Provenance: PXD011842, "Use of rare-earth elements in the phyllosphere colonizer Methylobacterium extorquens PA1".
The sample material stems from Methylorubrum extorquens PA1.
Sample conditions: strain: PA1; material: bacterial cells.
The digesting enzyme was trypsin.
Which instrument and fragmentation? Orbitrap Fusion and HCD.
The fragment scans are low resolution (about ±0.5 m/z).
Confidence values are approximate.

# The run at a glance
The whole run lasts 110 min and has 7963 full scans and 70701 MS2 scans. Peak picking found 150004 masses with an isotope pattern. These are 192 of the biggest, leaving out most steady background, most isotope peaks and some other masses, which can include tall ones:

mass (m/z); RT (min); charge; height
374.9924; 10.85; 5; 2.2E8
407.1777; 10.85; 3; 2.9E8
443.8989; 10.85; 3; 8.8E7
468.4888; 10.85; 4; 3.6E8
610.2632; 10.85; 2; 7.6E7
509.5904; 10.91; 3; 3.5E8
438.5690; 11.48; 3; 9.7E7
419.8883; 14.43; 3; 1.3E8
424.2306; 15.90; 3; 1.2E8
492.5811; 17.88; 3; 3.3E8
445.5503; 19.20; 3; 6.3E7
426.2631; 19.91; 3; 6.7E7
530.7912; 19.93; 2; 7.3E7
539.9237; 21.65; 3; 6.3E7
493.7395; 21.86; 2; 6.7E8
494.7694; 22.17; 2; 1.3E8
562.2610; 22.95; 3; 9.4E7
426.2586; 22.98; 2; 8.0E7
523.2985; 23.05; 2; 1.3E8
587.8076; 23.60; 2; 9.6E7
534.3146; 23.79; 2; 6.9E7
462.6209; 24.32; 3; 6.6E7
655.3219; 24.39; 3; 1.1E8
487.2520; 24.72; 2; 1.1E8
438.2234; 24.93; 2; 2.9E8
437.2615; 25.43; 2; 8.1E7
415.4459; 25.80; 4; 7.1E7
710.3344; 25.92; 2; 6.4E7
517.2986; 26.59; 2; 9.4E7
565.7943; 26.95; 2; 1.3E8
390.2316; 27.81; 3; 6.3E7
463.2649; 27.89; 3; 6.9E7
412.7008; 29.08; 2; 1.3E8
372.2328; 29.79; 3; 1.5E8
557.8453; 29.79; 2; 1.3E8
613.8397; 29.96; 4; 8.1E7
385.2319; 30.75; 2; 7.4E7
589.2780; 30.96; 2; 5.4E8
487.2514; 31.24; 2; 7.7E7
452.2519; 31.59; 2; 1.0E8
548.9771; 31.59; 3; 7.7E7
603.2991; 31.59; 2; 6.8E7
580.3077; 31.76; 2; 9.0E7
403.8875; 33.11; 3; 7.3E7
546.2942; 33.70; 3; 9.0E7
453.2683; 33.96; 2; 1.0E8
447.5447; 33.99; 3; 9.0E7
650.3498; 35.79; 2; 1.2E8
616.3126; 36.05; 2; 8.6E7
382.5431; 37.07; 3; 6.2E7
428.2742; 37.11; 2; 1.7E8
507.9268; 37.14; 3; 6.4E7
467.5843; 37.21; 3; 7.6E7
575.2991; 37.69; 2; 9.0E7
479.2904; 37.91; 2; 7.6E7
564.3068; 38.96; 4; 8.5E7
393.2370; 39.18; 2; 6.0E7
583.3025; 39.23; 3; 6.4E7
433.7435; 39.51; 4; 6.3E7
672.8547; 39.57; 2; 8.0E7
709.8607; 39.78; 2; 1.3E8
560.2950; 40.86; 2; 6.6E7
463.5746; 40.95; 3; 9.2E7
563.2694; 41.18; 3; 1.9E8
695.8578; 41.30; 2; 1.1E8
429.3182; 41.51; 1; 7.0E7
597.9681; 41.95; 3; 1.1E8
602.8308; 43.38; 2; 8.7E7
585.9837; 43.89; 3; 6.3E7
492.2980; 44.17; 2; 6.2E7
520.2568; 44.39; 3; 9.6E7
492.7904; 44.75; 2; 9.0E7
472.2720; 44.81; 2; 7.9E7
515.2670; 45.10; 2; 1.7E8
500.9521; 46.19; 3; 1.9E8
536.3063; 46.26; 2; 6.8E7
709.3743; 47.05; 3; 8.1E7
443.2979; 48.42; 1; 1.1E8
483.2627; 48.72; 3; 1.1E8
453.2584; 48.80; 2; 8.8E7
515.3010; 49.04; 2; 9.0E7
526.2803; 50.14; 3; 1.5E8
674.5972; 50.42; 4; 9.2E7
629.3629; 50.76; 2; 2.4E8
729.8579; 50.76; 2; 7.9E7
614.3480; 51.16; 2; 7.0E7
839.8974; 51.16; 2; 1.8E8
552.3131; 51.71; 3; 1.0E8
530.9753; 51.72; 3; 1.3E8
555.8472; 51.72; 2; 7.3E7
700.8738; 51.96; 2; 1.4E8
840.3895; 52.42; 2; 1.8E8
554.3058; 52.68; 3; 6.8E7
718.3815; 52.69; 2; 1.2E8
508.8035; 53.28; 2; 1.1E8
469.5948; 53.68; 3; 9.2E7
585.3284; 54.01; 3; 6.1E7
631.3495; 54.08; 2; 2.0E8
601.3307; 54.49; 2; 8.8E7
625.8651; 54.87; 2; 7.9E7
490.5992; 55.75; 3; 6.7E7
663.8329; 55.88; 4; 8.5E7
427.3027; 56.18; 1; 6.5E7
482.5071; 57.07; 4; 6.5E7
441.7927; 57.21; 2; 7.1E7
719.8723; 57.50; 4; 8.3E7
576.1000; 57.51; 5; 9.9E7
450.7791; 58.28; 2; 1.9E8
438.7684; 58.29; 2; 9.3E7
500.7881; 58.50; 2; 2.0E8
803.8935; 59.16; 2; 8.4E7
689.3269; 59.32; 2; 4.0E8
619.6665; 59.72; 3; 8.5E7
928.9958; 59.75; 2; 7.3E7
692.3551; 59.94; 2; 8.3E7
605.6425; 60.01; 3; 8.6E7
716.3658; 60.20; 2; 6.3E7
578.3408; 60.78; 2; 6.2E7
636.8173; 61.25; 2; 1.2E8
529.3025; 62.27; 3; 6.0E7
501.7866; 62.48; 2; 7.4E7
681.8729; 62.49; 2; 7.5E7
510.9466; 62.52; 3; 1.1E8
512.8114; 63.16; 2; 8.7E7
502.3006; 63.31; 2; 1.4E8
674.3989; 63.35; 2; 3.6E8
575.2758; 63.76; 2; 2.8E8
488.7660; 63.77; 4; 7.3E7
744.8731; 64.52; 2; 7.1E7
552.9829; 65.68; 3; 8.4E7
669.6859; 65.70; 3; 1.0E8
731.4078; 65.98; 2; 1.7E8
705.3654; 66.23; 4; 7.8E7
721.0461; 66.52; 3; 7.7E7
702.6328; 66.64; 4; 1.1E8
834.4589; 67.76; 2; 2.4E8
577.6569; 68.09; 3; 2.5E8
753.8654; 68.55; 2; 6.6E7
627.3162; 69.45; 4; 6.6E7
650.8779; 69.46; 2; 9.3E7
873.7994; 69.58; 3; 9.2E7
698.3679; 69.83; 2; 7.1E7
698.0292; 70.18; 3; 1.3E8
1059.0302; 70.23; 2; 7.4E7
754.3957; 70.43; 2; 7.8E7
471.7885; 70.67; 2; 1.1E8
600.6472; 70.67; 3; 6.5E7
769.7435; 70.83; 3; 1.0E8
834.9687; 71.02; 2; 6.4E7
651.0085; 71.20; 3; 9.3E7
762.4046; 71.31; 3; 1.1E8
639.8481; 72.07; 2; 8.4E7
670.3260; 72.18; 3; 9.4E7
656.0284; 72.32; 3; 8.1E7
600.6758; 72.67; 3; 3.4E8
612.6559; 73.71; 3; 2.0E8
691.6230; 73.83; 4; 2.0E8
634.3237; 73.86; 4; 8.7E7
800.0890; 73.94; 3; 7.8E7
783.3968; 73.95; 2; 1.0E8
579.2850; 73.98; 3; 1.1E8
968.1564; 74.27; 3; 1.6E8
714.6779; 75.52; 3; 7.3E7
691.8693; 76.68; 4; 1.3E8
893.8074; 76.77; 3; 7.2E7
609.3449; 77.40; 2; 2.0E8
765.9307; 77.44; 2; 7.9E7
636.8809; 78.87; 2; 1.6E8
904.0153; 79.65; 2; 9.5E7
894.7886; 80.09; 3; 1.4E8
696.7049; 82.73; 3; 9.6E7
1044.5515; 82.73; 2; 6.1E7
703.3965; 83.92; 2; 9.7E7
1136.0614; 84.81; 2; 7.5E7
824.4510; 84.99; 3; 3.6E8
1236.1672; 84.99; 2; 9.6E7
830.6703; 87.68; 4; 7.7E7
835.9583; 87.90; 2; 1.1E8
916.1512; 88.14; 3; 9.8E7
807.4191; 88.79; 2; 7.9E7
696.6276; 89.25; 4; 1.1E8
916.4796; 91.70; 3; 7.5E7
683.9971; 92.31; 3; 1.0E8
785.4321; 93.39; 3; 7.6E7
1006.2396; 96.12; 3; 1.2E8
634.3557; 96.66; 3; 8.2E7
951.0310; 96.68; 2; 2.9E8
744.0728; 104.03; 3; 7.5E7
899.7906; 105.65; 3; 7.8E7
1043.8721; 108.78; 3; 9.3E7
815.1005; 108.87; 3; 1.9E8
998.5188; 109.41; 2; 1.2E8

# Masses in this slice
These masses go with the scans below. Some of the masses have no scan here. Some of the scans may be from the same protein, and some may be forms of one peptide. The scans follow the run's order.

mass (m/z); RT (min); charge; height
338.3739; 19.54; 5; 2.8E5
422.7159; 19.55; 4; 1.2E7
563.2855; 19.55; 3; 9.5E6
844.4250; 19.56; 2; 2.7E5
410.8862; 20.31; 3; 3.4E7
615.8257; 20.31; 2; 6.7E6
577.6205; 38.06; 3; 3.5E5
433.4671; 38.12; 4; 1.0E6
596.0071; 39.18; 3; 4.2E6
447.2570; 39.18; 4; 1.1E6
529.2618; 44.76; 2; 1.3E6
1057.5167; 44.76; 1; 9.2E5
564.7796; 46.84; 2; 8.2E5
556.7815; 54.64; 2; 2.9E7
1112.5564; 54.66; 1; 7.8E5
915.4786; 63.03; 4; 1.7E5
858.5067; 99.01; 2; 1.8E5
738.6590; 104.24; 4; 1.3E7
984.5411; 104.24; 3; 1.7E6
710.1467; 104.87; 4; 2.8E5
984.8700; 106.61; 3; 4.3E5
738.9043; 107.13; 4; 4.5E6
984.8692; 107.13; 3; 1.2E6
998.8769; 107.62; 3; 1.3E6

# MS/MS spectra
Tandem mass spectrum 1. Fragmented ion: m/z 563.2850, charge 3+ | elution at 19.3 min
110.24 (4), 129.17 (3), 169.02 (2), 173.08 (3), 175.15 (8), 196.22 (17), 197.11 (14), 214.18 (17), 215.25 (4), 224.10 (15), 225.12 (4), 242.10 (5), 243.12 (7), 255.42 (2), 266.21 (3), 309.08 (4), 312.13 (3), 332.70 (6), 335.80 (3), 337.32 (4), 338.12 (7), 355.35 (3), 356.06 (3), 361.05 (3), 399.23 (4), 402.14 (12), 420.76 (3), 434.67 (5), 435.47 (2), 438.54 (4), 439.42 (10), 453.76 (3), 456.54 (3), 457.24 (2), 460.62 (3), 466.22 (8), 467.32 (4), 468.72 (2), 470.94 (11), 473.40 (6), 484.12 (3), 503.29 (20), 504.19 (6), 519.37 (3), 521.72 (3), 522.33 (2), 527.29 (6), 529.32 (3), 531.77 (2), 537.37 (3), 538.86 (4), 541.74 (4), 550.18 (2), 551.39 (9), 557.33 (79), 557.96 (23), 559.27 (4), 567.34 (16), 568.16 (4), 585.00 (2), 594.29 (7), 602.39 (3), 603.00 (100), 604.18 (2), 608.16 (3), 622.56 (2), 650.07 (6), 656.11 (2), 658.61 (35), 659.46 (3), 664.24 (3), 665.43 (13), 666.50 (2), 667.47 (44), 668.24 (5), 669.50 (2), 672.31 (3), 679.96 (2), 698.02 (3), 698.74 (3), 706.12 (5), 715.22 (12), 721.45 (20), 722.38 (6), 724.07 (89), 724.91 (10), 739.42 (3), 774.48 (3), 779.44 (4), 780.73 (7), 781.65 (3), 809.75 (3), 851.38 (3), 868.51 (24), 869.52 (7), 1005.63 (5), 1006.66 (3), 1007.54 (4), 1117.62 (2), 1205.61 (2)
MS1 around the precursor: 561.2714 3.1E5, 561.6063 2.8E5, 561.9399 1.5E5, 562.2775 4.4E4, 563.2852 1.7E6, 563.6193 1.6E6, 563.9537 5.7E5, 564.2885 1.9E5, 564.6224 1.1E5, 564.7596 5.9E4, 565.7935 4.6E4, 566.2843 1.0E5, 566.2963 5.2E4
Proposed peptide: QLLEAGAHFGHQSHR (99%)
Annotation: y(11)++ at 603.00, y(13)++ at 724.07, p-H2O+++ at 557.33, y(12)++ at 667.47, y(12)-H2O++ at 658.61, y(7) at 868.51, y(8)++ at 503.29, y(6) at 721.45, a(2) at 214.18, y(10)++ at 567.34, b(2)-H2O at 224.10, b(7)-H2O at 665.43, y(13)-H2O++ or y(13)-NH3++ at 715.22, y(12)-H2O+++ at 439.42, y(1) at 175.15, y(7) isotope at 869.52, y(6) isotope at 722.38, y(4) at 527.29, y(8) at 1005.63, b(2) at 242.10, Imm-H at 110.24, y(3) at 399.23, y(9)++ at 538.86, b(3)-H2O at 337.32, b(3) at 355.35, y(2) at 312.13, b(7)-H2O isotope at 666.50

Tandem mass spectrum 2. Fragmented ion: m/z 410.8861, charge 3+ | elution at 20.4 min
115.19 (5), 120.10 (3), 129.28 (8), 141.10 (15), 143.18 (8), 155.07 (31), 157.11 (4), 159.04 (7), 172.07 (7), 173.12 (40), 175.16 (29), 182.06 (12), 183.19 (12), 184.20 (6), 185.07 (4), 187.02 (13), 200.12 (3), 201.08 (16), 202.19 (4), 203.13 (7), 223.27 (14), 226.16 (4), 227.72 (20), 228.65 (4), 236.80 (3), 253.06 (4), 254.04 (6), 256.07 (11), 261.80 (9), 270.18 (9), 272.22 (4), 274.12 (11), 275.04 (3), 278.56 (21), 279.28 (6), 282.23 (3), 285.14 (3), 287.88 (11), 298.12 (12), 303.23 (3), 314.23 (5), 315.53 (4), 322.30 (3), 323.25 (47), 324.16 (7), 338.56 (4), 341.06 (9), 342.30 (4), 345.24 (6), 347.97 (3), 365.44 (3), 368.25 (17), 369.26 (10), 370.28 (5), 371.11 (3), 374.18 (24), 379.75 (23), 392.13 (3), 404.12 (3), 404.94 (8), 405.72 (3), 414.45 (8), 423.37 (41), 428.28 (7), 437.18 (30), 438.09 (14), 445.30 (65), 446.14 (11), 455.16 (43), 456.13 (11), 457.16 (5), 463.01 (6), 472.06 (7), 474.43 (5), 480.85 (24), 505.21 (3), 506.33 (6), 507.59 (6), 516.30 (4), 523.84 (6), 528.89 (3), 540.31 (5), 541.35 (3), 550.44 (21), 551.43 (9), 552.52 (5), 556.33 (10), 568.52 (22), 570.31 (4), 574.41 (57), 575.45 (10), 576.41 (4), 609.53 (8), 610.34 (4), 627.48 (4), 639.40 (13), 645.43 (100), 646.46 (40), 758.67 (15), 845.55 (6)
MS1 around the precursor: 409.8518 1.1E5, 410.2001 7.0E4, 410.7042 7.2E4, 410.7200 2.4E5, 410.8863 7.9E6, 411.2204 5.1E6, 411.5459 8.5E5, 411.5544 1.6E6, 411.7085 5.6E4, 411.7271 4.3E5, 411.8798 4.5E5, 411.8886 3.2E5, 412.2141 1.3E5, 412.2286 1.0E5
Proposed peptide: QAADSIAEAAKR (99%)
Annotation: y(6) at 645.43, y(4) at 445.30, y(5) at 574.41, y(6)++ at 323.25, y(8)++ at 423.37, y(6) isotope at 646.46, y(1) at 175.16, y(9)++ at 480.85, y(3) at 374.18, y(7)++ at 379.75, b(4)-H2O or y(11)+++ at 368.25, y(4)++ at 223.27, b(7)-H2O at 639.40, b(2)-H2O at 182.06, y(5)++ at 287.88, y(4) isotope at 446.14, y(5)-H2O at 556.33, y(5) isotope at 575.45, y(8)-H2O++ at 414.45, y(4)-NH3 at 428.28, y(8) at 845.55, y(10)++ at 516.30, y(1)-H2O at 157.11, b(2) at 200.12, y(2) at 303.23

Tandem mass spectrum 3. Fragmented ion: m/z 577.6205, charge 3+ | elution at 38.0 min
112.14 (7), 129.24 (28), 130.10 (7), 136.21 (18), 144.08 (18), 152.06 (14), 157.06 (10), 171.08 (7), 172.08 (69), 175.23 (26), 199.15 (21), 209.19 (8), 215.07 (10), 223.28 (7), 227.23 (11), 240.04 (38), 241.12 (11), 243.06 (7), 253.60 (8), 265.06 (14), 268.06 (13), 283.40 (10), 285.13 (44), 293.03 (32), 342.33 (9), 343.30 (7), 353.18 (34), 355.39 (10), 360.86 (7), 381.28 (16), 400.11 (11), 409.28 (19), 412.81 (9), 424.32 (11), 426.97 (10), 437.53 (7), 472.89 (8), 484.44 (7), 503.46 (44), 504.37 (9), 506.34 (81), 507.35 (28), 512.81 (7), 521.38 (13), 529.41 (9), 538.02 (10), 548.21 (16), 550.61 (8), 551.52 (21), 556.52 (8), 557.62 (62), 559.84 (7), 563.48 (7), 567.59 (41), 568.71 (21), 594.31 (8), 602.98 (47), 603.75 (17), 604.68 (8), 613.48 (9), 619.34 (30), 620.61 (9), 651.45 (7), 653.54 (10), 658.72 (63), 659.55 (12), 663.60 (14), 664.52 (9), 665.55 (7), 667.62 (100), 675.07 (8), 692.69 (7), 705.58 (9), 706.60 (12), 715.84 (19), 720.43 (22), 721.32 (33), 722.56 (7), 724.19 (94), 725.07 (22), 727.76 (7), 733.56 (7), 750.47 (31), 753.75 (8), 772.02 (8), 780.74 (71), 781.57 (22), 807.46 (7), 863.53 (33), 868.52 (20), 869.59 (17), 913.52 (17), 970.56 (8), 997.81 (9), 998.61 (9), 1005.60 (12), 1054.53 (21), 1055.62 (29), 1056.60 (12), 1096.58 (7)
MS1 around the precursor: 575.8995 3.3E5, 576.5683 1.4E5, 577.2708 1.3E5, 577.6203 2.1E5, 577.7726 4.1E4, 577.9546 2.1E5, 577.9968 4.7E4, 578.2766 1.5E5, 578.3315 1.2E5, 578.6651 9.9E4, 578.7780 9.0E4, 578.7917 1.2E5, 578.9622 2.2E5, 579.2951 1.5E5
Compared with scan 1, the neutral mass is about 43.01 Da heavier. Recurring here: scan 1's y(1), y(6), y(7), y(8), y(8)++, y(10)++, y(12)++ and y(13)++. Moved by the same mass: scan 1's b(2) to 285.13.
Proposed peptide: (carb)-QLLEAGAHFGHQSHR (90%)
Annotation: y(12)++ at 667.62, y(13)++ at 724.19, y(14)++ at 780.74, b(1) at 172.08, y(11)++ or b(11)++ at 602.98, y(8)++ at 503.46, b(2) at 285.13, y(10)++ at 567.59, y(6) at 721.32, b(8) at 863.53, y(1) at 175.23, y(7) at 868.52, a(1) at 144.08, b(3)-NH3 or y(3)-H2O at 381.28, y(8) at 1005.60

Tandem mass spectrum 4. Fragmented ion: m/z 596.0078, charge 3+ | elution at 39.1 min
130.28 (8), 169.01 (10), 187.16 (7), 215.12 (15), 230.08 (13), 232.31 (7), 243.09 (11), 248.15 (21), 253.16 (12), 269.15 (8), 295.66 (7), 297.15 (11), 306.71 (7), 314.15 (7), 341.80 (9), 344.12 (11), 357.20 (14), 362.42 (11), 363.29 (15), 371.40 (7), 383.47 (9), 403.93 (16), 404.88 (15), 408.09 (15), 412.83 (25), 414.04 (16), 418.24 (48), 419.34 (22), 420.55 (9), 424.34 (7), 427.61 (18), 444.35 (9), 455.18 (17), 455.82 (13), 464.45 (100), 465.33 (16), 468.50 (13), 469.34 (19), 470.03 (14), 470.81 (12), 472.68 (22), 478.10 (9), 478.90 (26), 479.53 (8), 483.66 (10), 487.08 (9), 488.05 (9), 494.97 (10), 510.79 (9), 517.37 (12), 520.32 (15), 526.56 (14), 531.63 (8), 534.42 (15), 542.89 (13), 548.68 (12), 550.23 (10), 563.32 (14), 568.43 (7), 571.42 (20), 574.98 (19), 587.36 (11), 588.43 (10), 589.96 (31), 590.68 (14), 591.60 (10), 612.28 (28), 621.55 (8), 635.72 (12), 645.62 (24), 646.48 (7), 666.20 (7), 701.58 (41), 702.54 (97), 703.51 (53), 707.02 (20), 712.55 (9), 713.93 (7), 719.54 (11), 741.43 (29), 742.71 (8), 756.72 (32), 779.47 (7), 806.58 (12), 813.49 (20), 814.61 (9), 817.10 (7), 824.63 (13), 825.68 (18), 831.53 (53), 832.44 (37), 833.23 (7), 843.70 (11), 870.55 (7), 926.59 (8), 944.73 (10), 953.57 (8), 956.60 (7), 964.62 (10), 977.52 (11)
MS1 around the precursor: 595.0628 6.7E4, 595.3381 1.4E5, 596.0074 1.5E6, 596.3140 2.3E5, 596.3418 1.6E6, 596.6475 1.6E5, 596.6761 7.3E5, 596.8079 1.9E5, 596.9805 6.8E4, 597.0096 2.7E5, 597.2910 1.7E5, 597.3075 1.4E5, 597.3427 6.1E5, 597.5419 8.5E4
Proposed peptide: LRKVDETLEGGAVGLTK (99%)
Annotation: y(8) at 702.54, y(8) isotope at 703.51, y(9) at 831.53, y(4) at 418.24, p-H2O+++ at 589.96, b(6) at 741.43, b(5) at 612.28, y(13)++ or y(7) at 645.62, y(10)++ at 472.68, y(2) at 248.15, b(10)++ or y(6)-NH3 at 571.42, b(9)++ at 542.89, y(5) at 517.37, b(2)-NH3 at 253.16, y(10)-H2O at 926.59, b(5)++ at 306.71, b(6)++ at 371.40

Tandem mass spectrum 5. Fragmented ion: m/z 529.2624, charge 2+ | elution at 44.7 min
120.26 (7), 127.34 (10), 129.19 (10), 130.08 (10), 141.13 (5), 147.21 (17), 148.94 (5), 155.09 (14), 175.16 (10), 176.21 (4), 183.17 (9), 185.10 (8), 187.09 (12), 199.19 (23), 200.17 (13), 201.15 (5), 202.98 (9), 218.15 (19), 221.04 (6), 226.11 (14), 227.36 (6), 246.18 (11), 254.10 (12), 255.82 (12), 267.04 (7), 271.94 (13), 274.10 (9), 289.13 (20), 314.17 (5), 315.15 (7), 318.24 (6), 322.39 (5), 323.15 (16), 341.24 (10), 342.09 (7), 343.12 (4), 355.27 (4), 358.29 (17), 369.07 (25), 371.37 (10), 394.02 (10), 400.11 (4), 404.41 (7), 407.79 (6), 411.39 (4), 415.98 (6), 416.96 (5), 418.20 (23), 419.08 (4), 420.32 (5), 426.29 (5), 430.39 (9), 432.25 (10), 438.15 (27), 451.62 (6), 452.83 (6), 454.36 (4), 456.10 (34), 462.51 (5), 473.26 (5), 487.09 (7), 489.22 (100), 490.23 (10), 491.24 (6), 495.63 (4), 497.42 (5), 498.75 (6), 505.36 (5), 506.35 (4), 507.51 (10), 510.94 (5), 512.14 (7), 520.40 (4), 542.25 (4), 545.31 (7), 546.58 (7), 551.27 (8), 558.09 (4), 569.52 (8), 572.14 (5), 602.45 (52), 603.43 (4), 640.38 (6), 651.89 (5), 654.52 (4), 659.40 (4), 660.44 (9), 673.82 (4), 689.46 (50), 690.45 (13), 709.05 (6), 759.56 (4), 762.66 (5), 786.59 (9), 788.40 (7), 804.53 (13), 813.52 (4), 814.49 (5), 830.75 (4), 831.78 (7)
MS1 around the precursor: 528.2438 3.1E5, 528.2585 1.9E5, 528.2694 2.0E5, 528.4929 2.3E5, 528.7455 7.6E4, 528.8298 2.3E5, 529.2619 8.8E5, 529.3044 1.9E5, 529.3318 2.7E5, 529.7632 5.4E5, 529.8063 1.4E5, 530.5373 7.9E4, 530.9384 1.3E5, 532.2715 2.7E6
Proposed peptide: (pyro)-QAADSIAEAAK (99%)
Annotation: y(5) at 489.22, y(6) at 602.45, y(7) at 689.46, b(5) at 456.10, b(5)-H2O or y(9)++ at 438.15, b(4) at 369.07, y(4) at 418.20, y(3) at 289.13, y(2) at 218.15, y(1) at 147.21, a(2) at 155.09, a(3) at 226.11, y(7) isotope at 690.45, y(8) at 804.53, b(3) at 254.10, y(5) isotope at 490.23, a(4) at 341.24, b(2) at 183.17, b(6)-H2O at 551.27, b(7) at 640.38, y(4) isotope at 419.08, y(6) isotope at 603.43

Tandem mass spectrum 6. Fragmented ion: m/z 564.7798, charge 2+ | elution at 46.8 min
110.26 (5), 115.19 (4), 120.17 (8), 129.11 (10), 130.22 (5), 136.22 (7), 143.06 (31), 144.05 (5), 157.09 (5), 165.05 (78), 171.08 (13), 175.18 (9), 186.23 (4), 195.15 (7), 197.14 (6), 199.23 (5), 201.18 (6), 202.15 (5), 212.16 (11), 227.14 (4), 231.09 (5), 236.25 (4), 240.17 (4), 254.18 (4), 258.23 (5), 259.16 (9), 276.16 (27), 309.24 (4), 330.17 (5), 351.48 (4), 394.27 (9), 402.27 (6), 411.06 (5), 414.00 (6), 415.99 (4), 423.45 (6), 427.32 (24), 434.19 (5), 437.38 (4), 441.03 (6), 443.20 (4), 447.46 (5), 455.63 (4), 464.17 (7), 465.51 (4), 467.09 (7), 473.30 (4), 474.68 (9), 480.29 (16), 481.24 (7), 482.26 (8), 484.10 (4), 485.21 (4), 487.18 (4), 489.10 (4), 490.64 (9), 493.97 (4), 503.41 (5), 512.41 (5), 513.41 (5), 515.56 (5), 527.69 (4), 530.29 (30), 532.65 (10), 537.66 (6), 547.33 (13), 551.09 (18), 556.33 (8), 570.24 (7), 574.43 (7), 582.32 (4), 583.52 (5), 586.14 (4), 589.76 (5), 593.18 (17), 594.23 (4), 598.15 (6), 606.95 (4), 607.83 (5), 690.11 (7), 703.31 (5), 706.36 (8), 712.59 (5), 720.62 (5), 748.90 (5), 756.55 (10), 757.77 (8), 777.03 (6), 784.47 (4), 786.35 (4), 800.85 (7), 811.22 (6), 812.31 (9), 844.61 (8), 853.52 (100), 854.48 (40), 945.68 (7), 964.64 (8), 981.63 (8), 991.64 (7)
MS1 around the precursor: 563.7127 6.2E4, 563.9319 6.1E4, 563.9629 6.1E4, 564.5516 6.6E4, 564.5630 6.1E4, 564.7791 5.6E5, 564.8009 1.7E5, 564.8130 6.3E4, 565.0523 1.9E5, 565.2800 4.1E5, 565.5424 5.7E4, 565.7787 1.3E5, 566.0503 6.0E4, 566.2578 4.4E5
Proposed peptide: M(ox)QPYIFGTR (98%)
Annotation: y(7) at 853.52, y(7) isotope at 854.48, b(2) or y(2) at 276.16, y(7)++ at 427.32, y(4) at 480.29, y(6) at 756.55, y(1) at 175.18, b(2)-NH3 or y(2)-NH3 at 259.16, y(8)-NH3 at 964.64, y(8) at 981.63, Imm-Y at 136.22

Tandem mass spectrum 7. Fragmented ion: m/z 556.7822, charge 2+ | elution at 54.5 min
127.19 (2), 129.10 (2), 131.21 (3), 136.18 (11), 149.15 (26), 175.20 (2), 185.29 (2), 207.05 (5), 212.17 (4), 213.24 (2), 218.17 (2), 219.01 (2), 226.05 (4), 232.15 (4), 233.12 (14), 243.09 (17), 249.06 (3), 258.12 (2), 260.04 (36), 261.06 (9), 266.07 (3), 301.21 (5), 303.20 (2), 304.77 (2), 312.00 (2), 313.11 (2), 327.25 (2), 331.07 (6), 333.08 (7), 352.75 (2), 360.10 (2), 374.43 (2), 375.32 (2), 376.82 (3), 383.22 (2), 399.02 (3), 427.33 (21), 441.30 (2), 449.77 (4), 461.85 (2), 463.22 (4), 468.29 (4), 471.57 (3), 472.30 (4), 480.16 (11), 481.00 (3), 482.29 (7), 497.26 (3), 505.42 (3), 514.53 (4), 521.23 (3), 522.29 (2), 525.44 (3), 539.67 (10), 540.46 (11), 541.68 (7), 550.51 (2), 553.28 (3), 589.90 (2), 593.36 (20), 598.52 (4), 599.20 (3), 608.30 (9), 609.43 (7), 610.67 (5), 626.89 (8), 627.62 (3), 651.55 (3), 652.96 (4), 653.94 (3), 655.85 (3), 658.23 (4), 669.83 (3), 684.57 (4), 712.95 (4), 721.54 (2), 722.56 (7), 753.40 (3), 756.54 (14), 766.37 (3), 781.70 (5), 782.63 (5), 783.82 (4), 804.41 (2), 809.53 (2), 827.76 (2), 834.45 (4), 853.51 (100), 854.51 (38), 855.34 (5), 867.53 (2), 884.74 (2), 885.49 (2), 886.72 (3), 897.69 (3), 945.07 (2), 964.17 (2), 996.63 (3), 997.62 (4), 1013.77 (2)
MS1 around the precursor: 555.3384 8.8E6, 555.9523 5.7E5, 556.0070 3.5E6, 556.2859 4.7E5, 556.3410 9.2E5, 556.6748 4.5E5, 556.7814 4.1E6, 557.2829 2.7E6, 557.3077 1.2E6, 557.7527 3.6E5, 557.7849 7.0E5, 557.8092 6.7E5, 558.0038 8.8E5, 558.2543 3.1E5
Compared with scan 6, the neutral mass is about 16.00 Da lighter. The peaks in common include scan 6's y(1), y(4), y(6), y(7) and y(7)++.
Proposed peptide: MQPYIFGTR (99%)
Annotation: y(7) at 853.51, y(7) isotope at 854.51, b(2) at 260.04, y(7)++ at 427.33, y(5) at 593.36, b(2)-NH3 at 243.09, y(6) at 756.54, y(4) at 480.16, Imm-Y at 136.18, y(3) at 333.08, y(4)-NH3 at 463.22, y(4) isotope at 481.00, y(1) at 175.20, y(2)-H2O at 258.12

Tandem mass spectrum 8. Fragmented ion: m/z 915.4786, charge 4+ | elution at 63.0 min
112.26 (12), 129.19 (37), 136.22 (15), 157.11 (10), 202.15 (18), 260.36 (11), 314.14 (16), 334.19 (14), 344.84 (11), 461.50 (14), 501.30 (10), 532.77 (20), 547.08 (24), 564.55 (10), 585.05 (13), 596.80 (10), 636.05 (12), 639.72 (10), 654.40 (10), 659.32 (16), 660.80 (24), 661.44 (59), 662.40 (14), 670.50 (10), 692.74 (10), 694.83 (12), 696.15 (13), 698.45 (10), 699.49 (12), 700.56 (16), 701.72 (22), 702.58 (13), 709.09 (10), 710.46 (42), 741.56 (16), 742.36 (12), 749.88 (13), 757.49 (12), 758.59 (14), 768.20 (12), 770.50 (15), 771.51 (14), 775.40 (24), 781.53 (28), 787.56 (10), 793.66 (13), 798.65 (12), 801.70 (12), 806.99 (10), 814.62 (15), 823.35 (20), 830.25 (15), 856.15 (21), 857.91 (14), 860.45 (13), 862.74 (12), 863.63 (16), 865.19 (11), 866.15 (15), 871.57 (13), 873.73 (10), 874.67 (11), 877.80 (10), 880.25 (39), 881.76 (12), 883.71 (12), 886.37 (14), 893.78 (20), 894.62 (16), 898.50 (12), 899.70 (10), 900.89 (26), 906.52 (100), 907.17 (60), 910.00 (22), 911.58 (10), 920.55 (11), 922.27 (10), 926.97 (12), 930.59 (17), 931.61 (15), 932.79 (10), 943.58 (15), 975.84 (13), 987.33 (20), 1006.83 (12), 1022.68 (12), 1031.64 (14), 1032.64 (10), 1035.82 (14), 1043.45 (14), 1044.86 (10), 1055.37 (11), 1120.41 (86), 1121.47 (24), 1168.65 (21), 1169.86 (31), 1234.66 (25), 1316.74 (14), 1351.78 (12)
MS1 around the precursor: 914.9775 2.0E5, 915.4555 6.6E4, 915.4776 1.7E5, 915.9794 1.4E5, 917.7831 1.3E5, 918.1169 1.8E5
Proposed peptide: ARLETEAPSHVEVPTGSRIPVDYESGPEPVLAVR selected as M+1 (99%)
Annotation: y(21)++ at 1120.41, b(13)++ or b(20)+++ at 710.46, y(8) at 880.25, y(22)++ at 1169.86, b(12)++ at 660.80, Imm-Y at 136.22, y(12) at 1316.74, b(17)++ at 881.76, y(9)-NH3 at 920.55, y(1)-H2O at 157.11, y(6) at 654.40

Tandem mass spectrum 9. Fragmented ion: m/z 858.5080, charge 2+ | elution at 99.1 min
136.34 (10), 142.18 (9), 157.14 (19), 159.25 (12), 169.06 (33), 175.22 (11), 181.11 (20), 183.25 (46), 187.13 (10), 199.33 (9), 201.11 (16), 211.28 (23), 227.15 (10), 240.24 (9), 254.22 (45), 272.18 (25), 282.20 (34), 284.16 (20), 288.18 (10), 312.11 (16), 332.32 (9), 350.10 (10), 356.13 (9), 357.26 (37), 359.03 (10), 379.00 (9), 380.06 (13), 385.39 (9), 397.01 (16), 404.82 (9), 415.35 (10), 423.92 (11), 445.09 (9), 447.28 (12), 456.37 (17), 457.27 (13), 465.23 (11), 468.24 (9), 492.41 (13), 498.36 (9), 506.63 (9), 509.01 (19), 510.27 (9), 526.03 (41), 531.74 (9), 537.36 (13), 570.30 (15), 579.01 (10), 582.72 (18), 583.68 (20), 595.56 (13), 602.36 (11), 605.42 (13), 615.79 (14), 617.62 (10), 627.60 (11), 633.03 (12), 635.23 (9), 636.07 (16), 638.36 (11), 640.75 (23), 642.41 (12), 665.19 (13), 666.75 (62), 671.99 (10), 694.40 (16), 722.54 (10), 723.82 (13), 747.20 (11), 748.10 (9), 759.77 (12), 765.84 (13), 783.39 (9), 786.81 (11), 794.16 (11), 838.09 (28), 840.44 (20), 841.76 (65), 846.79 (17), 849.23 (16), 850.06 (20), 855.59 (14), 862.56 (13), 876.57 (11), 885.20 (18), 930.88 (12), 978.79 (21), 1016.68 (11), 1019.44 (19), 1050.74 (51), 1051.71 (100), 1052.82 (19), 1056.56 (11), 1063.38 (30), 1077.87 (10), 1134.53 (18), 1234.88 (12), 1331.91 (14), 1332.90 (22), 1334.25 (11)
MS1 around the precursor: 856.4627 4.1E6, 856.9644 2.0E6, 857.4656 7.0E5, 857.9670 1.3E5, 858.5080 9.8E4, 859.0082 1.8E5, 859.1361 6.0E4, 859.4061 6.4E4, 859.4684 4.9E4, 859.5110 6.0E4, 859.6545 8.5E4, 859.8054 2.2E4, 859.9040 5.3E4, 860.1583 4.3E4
Proposed peptide: SSPIPALPIEAALPALR (99%)
Annotation: y(13)++ or b(7) at 666.75, y(10) at 1050.74, b(3)-H2O at 254.22, y(10)++ at 526.03, a(4) at 357.26, b(3) at 272.18, y(8) at 840.44, b(2)-H2O or y(1)-H2O at 157.14, y(4) at 456.37, y(13) at 1331.91, y(12) at 1234.88, b(9) at 876.57, y(1) or b(2) at 175.22, y(2) at 288.18, b(4) at 385.39

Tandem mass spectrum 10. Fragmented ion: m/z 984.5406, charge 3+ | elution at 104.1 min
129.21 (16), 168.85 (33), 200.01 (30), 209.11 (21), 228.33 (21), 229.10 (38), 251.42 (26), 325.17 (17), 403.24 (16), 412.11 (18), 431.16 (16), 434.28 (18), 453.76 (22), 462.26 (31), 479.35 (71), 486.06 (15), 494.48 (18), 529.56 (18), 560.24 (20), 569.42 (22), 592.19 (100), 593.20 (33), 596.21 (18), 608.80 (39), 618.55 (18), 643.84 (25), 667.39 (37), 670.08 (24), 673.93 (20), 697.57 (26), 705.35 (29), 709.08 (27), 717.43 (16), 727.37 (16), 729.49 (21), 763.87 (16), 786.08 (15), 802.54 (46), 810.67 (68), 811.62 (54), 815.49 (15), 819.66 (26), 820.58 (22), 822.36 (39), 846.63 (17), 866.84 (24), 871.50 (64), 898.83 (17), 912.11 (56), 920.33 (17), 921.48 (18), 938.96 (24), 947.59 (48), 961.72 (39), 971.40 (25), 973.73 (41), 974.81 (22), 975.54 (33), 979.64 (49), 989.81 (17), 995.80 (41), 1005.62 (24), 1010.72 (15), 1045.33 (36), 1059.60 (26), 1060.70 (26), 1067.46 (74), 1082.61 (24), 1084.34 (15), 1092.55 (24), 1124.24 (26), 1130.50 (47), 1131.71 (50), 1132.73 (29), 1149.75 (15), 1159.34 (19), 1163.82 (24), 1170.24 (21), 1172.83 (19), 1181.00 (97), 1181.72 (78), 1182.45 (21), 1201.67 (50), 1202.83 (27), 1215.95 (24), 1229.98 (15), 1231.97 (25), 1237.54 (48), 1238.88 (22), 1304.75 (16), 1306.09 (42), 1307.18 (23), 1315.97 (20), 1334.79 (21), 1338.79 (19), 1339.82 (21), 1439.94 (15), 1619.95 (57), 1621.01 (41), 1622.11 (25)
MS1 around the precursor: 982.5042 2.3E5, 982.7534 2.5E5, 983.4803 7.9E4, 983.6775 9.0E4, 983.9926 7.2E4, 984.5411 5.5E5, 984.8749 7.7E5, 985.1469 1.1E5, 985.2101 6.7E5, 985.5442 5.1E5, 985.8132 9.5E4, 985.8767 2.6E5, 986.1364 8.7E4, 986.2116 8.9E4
Proposed peptide: NNIHIIDLAQTVPALHAALQAVSDTVAR (99%)
Annotation: b(5) at 592.19, y(23)++ at 1181.00, b(20)++ at 1067.46, b(4) at 479.35, y(16)++ at 810.67, y(16) at 1619.95, y(12) at 1201.67, y(24)++ at 1237.54, y(11) at 1130.50, y(25)++ at 1306.09, y(16) isotope at 1621.01, b(2) at 229.10, b(5) isotope at 593.20, b(4)-NH3 at 462.26, b(6) at 705.35, y(12) isotope at 1202.83, y(10) at 1059.60, y(22)++ at 1124.24, y(7)-H2O at 729.49, y(20)+++ at 673.93, y(13) at 1338.79

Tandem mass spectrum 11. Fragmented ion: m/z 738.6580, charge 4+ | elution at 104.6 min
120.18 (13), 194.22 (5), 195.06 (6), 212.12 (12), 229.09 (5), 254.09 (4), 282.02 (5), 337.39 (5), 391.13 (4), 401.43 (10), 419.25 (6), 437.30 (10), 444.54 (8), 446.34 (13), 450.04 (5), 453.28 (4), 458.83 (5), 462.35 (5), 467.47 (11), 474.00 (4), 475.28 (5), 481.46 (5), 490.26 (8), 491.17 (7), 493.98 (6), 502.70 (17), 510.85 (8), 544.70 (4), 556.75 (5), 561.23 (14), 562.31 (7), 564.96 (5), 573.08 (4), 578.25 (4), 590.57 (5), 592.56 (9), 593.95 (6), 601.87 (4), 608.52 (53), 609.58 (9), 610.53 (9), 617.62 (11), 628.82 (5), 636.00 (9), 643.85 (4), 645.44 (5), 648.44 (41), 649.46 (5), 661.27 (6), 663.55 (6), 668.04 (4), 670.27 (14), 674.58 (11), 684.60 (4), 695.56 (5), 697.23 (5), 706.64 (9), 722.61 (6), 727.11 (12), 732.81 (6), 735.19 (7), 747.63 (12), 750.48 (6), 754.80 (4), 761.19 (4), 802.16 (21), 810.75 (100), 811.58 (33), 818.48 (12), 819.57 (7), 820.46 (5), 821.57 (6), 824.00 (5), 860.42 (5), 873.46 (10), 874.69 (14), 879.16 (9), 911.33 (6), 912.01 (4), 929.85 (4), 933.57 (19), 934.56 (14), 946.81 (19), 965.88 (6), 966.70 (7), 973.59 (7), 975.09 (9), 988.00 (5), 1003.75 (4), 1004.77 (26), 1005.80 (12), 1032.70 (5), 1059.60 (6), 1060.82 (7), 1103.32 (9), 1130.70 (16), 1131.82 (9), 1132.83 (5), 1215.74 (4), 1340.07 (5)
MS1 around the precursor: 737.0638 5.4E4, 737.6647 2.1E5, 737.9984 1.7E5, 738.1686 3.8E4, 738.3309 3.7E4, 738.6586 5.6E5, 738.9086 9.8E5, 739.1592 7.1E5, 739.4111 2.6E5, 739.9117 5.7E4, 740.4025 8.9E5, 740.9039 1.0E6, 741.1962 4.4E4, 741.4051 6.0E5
The same neutral mass as scan 10, in a different charge state and at about the same time. Recurring here: scan 10's b(2), y(10), y(11) and y(16)++.
Proposed peptide: NNIHIIDLAQTVPALHAALQAVSDTVAR (99%)
Annotation: y(16)++ at 810.75, y(6) at 648.44, b(9) at 1004.77, b(8) at 933.57, y(11) at 1130.70, b(8) isotope at 934.56, y(5) at 561.23, y(4) at 446.34, y(8) at 818.48, b(2)-NH3 at 212.12, b(9) isotope at 1005.80, y(7) at 747.63, b(8)++ at 467.47, b(11)++ at 617.62, y(11) isotope at 1131.82, b(21)++ at 1103.32, y(8) isotope at 819.57, y(10) at 1059.60, y(6) isotope at 649.46, b(2) at 229.09, b(11)-H2O at 1215.74, b(19)++ at 1003.75

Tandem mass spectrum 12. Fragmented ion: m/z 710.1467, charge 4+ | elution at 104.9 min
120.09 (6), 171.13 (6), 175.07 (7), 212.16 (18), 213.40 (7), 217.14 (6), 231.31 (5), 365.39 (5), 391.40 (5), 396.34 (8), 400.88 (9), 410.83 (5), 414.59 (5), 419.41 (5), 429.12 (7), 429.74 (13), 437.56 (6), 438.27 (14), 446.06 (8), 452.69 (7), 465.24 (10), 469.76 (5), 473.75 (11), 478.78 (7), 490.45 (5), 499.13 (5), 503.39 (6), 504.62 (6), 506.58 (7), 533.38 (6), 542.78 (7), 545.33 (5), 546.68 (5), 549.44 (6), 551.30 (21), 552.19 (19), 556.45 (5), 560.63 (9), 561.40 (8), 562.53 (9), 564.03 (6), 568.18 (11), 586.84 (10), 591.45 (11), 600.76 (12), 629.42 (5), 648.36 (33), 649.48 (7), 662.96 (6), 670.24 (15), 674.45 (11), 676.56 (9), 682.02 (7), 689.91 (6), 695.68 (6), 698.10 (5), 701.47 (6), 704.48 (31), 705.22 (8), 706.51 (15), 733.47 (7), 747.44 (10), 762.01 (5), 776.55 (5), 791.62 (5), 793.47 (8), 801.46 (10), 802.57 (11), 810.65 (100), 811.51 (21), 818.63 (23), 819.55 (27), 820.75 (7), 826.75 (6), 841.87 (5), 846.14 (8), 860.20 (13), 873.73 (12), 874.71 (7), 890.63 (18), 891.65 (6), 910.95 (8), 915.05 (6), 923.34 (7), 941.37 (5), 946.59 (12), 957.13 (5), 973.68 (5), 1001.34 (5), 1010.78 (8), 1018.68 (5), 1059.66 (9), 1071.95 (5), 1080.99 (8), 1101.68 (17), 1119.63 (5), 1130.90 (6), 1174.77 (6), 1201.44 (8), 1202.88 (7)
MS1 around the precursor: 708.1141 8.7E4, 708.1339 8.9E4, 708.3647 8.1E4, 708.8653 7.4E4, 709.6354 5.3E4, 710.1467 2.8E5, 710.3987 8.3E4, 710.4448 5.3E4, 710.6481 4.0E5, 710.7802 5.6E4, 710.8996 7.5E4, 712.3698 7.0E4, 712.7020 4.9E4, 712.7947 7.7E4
Against scan 10, this peptide measures about 114.04 Da lighter. Recurring here: that scan's y(10) and y(16)++. Moved by the same mass: scan 10's b(6) to 591.45 (b(5) here).
Proposed peptide: NIHIIDLAQTVPALHAALQAVSDTVAR (99%)
Annotation: y(16)++ at 810.65, y(6) at 648.36, b(7) at 819.55, y(8) at 818.63, b(8) at 890.63, b(10)-H2O at 1101.68, y(13)++ at 670.24, b(6) at 706.51, y(17)++ at 860.20, y(9) at 946.59, b(7)-NH3 at 802.57, y(9)++ at 473.75, b(5) at 591.45, y(7) at 747.44, b(10)++ at 560.63, y(10) at 1059.66, b(8)++ at 446.06, y(5) at 561.40, b(7) isotope at 820.75, y(6) isotope at 649.48, b(8) isotope at 891.65, y(15)++ at 762.01, b(10) at 1119.63, b(9) at 1018.68

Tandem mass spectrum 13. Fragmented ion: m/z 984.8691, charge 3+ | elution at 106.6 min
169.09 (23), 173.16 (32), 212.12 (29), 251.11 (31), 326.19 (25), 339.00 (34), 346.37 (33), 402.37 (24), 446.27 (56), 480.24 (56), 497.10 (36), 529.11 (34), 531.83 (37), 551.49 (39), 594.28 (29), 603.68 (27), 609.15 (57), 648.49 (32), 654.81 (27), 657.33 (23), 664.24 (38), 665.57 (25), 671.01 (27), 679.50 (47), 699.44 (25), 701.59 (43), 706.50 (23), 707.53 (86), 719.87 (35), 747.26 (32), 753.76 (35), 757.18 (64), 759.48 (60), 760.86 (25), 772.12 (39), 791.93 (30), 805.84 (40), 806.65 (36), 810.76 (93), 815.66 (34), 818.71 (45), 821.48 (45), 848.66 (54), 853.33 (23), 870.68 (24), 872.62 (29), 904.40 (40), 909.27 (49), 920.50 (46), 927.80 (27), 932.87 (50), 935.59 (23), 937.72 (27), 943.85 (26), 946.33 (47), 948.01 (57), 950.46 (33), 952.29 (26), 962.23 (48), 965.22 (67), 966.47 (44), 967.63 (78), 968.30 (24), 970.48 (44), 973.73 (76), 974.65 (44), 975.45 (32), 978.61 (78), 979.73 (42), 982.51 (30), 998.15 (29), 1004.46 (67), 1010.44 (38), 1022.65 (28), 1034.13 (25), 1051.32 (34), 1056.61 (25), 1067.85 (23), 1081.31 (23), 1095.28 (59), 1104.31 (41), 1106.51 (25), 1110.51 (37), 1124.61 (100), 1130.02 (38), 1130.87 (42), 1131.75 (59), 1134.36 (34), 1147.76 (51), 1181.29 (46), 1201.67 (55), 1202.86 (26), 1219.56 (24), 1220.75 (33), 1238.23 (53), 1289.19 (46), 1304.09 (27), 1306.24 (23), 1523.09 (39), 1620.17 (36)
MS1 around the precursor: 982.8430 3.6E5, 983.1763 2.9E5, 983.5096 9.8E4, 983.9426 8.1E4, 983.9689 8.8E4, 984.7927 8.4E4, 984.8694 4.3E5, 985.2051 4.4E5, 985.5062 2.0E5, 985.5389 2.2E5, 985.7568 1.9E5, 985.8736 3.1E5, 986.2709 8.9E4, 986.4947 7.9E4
Compared with scan 11, the neutral mass is about 0.98 Da heavier. Shared peaks include scan 11's y(4), y(6), y(7), y(11) and y(16)++.
Proposed peptide: NN(deam)IHIIDLAQTVPALHAALQAVSDTVAR (55%); or N(deam)NIHIIDLAQTVPALHAALQAVSDTVAR (35%)
Too few site-determining ions to place the modification firmly.
Annotation under the best match: y(22)++ at 1124.61, y(16)++ at 810.76, b(19)++ at 1004.46, b(18)++ at 948.01, b(4) at 480.24, y(4) at 446.27, y(12) at 1201.67, y(9) at 946.33, b(7) at 821.48, y(11) at 1130.87, y(20)++ at 1010.44, y(6) at 648.49, y(7) at 747.26, b(2)-H2O at 212.12, y(12) isotope at 1202.86, b(3)-NH3 at 326.19, b(6) at 706.50, b(20)++ at 1067.85

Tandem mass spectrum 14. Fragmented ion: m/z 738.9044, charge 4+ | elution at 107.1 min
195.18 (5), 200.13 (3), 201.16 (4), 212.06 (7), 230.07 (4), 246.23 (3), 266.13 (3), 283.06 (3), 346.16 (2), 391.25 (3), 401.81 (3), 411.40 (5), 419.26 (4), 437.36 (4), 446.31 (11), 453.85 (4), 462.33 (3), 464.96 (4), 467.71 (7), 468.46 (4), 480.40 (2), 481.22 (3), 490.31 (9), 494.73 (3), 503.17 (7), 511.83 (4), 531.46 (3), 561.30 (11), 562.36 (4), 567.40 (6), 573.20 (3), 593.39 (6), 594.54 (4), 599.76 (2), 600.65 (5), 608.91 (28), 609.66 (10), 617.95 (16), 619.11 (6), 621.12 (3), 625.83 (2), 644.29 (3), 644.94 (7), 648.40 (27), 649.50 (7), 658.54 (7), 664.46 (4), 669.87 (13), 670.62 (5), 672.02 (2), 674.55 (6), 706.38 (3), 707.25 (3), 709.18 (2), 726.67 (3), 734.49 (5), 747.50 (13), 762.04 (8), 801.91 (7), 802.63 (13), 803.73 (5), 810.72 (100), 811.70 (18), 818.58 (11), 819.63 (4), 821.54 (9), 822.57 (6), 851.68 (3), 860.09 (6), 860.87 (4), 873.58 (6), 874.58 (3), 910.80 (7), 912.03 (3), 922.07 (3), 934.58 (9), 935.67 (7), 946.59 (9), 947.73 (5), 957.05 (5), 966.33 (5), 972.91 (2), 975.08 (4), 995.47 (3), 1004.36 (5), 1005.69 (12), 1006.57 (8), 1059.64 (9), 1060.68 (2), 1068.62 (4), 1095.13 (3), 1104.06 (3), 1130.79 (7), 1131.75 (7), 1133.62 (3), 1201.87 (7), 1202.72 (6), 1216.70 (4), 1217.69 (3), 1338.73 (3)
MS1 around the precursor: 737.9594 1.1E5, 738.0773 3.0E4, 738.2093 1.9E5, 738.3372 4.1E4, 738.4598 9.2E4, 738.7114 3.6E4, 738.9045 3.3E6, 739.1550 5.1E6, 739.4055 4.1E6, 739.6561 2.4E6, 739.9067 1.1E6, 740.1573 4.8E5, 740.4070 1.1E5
Relative to scan 11, the neutral mass is about 0.99 Da heavier. Shared peaks include scan 11's y(4), y(5), y(6), y(7), y(8), y(10), y(11) and y(16)++.
Proposed peptide: N(deam)NIHIIDLAQTVPALHAALQAVSDTVAR (65%); or NN(deam)IHIIDLAQTVPALHAALQAVSDTVAR (35%)
Too few site-determining ions to place the modification firmly.
Annotation under the best match: y(16)++ at 810.72, y(6) at 648.40, b(11)++ at 617.95, y(7) at 747.50, b(19)+++ or y(13)++ at 669.87, b(9) at 1005.69, y(4) at 446.31, y(8) at 818.58, y(5) at 561.30, y(9) at 946.59, y(10) at 1059.64, b(8) at 934.58, b(7) at 821.54, b(9) isotope at 1006.57, y(15)++ at 762.04, y(11) at 1130.79, y(6) isotope at 649.50, b(5) at 593.39, y(17)++ at 860.09, y(5) isotope at 562.36, b(11)-H2O at 1216.70, b(2) at 230.07, y(8) isotope at 819.63, y(13) at 1338.73, b(10) at 1133.62, b(6) at 706.38, b(4)-H2O at 462.33, y(2) at 246.23, y(10) isotope at 1060.68, b(4) at 480.40

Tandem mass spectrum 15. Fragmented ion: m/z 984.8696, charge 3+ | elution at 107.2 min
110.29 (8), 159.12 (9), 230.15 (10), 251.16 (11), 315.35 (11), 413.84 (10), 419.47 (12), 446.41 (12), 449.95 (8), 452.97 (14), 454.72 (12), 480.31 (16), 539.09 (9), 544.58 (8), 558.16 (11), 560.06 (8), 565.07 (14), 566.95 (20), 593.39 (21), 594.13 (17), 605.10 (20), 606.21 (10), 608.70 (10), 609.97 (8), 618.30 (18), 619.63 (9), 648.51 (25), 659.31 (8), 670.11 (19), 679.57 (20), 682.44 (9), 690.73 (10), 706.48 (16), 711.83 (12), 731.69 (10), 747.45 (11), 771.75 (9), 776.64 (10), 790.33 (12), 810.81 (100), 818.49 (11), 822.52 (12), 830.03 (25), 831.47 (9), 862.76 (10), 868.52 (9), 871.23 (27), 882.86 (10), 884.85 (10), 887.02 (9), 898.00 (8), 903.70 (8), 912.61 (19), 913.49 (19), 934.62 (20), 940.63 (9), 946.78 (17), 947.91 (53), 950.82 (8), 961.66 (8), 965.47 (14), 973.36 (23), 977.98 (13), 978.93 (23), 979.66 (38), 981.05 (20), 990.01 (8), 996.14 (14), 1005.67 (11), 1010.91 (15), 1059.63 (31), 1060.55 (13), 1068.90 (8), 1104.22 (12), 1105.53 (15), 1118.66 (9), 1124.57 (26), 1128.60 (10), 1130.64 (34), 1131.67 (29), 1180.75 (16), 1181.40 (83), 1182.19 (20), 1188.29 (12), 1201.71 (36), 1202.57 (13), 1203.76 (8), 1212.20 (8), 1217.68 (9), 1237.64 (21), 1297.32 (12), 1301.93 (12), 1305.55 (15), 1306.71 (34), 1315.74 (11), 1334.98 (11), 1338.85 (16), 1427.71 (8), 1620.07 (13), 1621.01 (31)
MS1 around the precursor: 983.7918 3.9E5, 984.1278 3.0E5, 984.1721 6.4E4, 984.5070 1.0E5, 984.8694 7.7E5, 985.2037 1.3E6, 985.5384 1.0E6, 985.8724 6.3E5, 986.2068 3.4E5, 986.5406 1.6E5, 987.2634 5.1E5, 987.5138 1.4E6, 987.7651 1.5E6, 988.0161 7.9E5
Against scan 11, the neutral mass is about 0.98 Da heavier. Recurring here: that scan's y(4), y(6), y(7), y(8), y(10), y(11) and y(16)++.
Proposed peptide: NN(deam)IHIIDLAQTVPALHAALQAVSDTVAR (60%); or N(deam)NIHIIDLAQTVPALHAALQAVSDTVAR (40%)
Too few site-determining ions to place the modification firmly.
Annotation under the best match: y(16)++ at 810.81, b(18)++ at 947.91, y(12) at 1201.71, y(11) at 1130.64, y(10) at 1059.63, y(11) isotope at 1131.67, y(6) at 648.51, p-H2O+++ at 978.93, b(5) at 593.39, b(8) at 934.62, y(13)++ or b(19)+++ at 670.11, b(4) at 480.31, y(13) at 1338.85, y(23)++ at 1180.75, b(6) at 706.48, y(12) isotope at 1202.57, y(10) isotope at 1060.55, y(16) at 1620.07, y(4) at 446.41, y(7) at 747.45, b(12)-H2O at 1315.74, b(9) at 1005.67, y(8) at 818.49, b(2) at 230.15, b(11)-NH3 at 1217.68

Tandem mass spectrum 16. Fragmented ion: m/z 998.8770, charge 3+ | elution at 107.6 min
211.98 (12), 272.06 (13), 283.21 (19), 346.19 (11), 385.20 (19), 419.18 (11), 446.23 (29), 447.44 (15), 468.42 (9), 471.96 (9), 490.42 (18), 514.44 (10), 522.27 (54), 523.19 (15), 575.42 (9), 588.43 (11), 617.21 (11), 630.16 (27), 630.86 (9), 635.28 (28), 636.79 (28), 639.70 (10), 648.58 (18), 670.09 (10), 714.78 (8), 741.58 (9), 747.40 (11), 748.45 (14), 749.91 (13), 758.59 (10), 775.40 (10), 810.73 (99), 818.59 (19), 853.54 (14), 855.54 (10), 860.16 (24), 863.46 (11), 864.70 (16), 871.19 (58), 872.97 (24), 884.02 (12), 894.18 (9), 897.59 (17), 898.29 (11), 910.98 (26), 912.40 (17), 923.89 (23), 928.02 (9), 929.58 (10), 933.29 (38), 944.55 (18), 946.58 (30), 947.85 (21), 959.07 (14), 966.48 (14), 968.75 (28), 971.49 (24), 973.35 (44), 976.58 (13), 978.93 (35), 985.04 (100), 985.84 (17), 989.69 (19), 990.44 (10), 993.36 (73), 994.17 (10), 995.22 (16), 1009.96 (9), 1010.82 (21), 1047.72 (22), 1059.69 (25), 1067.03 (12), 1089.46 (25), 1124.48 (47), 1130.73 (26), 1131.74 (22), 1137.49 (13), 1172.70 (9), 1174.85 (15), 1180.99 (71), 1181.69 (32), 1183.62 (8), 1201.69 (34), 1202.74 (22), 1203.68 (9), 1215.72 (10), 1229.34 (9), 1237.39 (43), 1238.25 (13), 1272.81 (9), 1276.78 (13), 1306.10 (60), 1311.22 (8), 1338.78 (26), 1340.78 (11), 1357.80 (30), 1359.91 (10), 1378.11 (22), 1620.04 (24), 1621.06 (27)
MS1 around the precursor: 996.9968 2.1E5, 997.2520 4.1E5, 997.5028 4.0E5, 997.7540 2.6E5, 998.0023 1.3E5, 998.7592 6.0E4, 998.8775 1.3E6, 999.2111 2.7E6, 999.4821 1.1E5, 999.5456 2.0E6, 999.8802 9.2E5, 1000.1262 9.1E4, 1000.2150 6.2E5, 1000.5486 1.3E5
Relative to scan 11, the neutral mass is about 43.01 Da heavier. Recurring here: scan 11's y(4), y(7), y(8), y(10), y(11) and y(16)++. Shifted by that mass: that scan's b(2) to 272.06, b(8) to 976.58, b(9) to 1047.72.
Proposed peptide: (carb)-NNIHIIDLAQTVPALHAALQAVSDTVAR (70%); or something unlisted (30%)
Annotation: y(16)++ at 810.73, y(23)++ at 1180.99, y(25)++ at 1306.10, y(25)+++ at 871.19, b(4) at 522.27, y(22)++ or b(21)++ at 1124.48, y(24)++ at 1237.39, b(17)++ at 933.29, y(12) at 1201.69, b(12)-H2O at 1357.80, y(9) at 946.58, y(4) at 446.23, b(18)++ at 968.75, b(5) at 635.28, y(16) isotope at 1621.06, y(13) at 1338.78, y(11) at 1130.73, y(10) at 1059.69, b(20)++ at 1089.46, y(17)++ at 860.16, y(16) at 1620.04, b(9) at 1047.72, y(12) isotope at 1202.74, y(11) isotope at 1131.74, b(3) at 385.20, y(8) at 818.59, b(16)++ at 897.59, b(4) isotope at 523.19, b(6) at 748.45, b(8) at 976.58, b(11) at 1276.78, b(2) at 272.06, y(21)++ at 1067.03, y(7) at 747.40, b(7) at 863.46, b(10)++ at 588.43, y(13)++ at 670.09, y(20)++ at 1009.96

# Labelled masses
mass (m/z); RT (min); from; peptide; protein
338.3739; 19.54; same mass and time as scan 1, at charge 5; QLLEAGAHFGHQSHR; rpsB
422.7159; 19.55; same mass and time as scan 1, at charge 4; QLLEAGAHFGHQSHR; rpsB
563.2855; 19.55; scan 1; QLLEAGAHFGHQSHR; rpsB
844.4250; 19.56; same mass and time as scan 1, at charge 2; QLLEAGAHFGHQSHR; rpsB
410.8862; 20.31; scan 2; QAADSIAEAAKR; rpsB
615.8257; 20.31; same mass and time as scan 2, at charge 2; QAADSIAEAAKR; rpsB
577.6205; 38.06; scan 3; (carb)-QLLEAGAHFGHQSHR; rpsB
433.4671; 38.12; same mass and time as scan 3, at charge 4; (carb)-QLLEAGAHFGHQSHR; rpsB
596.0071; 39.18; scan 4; LRKVDETLEGGAVGLTK; rpsB
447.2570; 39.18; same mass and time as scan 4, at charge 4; LRKVDETLEGGAVGLTK; rpsB
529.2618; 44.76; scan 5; (pyro)-QAADSIAEAAK; rpsB
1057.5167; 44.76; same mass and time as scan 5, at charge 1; (pyro)-QAADSIAEAAK; rpsB
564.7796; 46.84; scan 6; M(ox)QPYIFGTR; rpsB
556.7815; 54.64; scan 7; MQPYIFGTR; rpsB
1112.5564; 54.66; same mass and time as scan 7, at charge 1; MQPYIFGTR; rpsB
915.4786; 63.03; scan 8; ARLETEAPSHVEVPTGSRIPVDYESGPEPVLAVR selected as M+1; hrpB
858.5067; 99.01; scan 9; SSPIPALPIEAALPALR; hrpB
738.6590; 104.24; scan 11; NNIHIIDLAQTVPALHAALQAVSDTVAR; rpsB
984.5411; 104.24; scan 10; NNIHIIDLAQTVPALHAALQAVSDTVAR; rpsB
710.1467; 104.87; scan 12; NIHIIDLAQTVPALHAALQAVSDTVAR; rpsB
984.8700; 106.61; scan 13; NN(deam)IHIIDLAQTVPALHAALQAVSDTVAR (site uncertain); rpsB
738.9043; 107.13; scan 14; N(deam)NIHIIDLAQTVPALHAALQAVSDTVAR (site uncertain); rpsB
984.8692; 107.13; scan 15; NN(deam)IHIIDLAQTVPALHAALQAVSDTVAR (site uncertain); rpsB
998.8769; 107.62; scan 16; (carb)-NNIHIIDLAQTVPALHAALQAVSDTVAR (uncertain); rpsB, if the peptide is right

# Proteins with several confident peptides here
- Scans 1, 2, 3, 4, 5, 6, 7, 10, 11, 12, 13, 14 and 15: 7 peptides of Small ribosomal subunit protein uS2 (rpsB, A9W4G3, Methylorubrum extorquens). These scans cover residues 9-23, 28-64, 76-87 and 115-131 of its 355 residues. Scan 16 may belong here too.
- Scans 8 and 9: 2 peptides of Helicase, ATP-dependent (hrpB, A0A2N9AK80, Methylorubrum extorquens). These scans cover residues 23-39 and 737-770 of its 845 residues.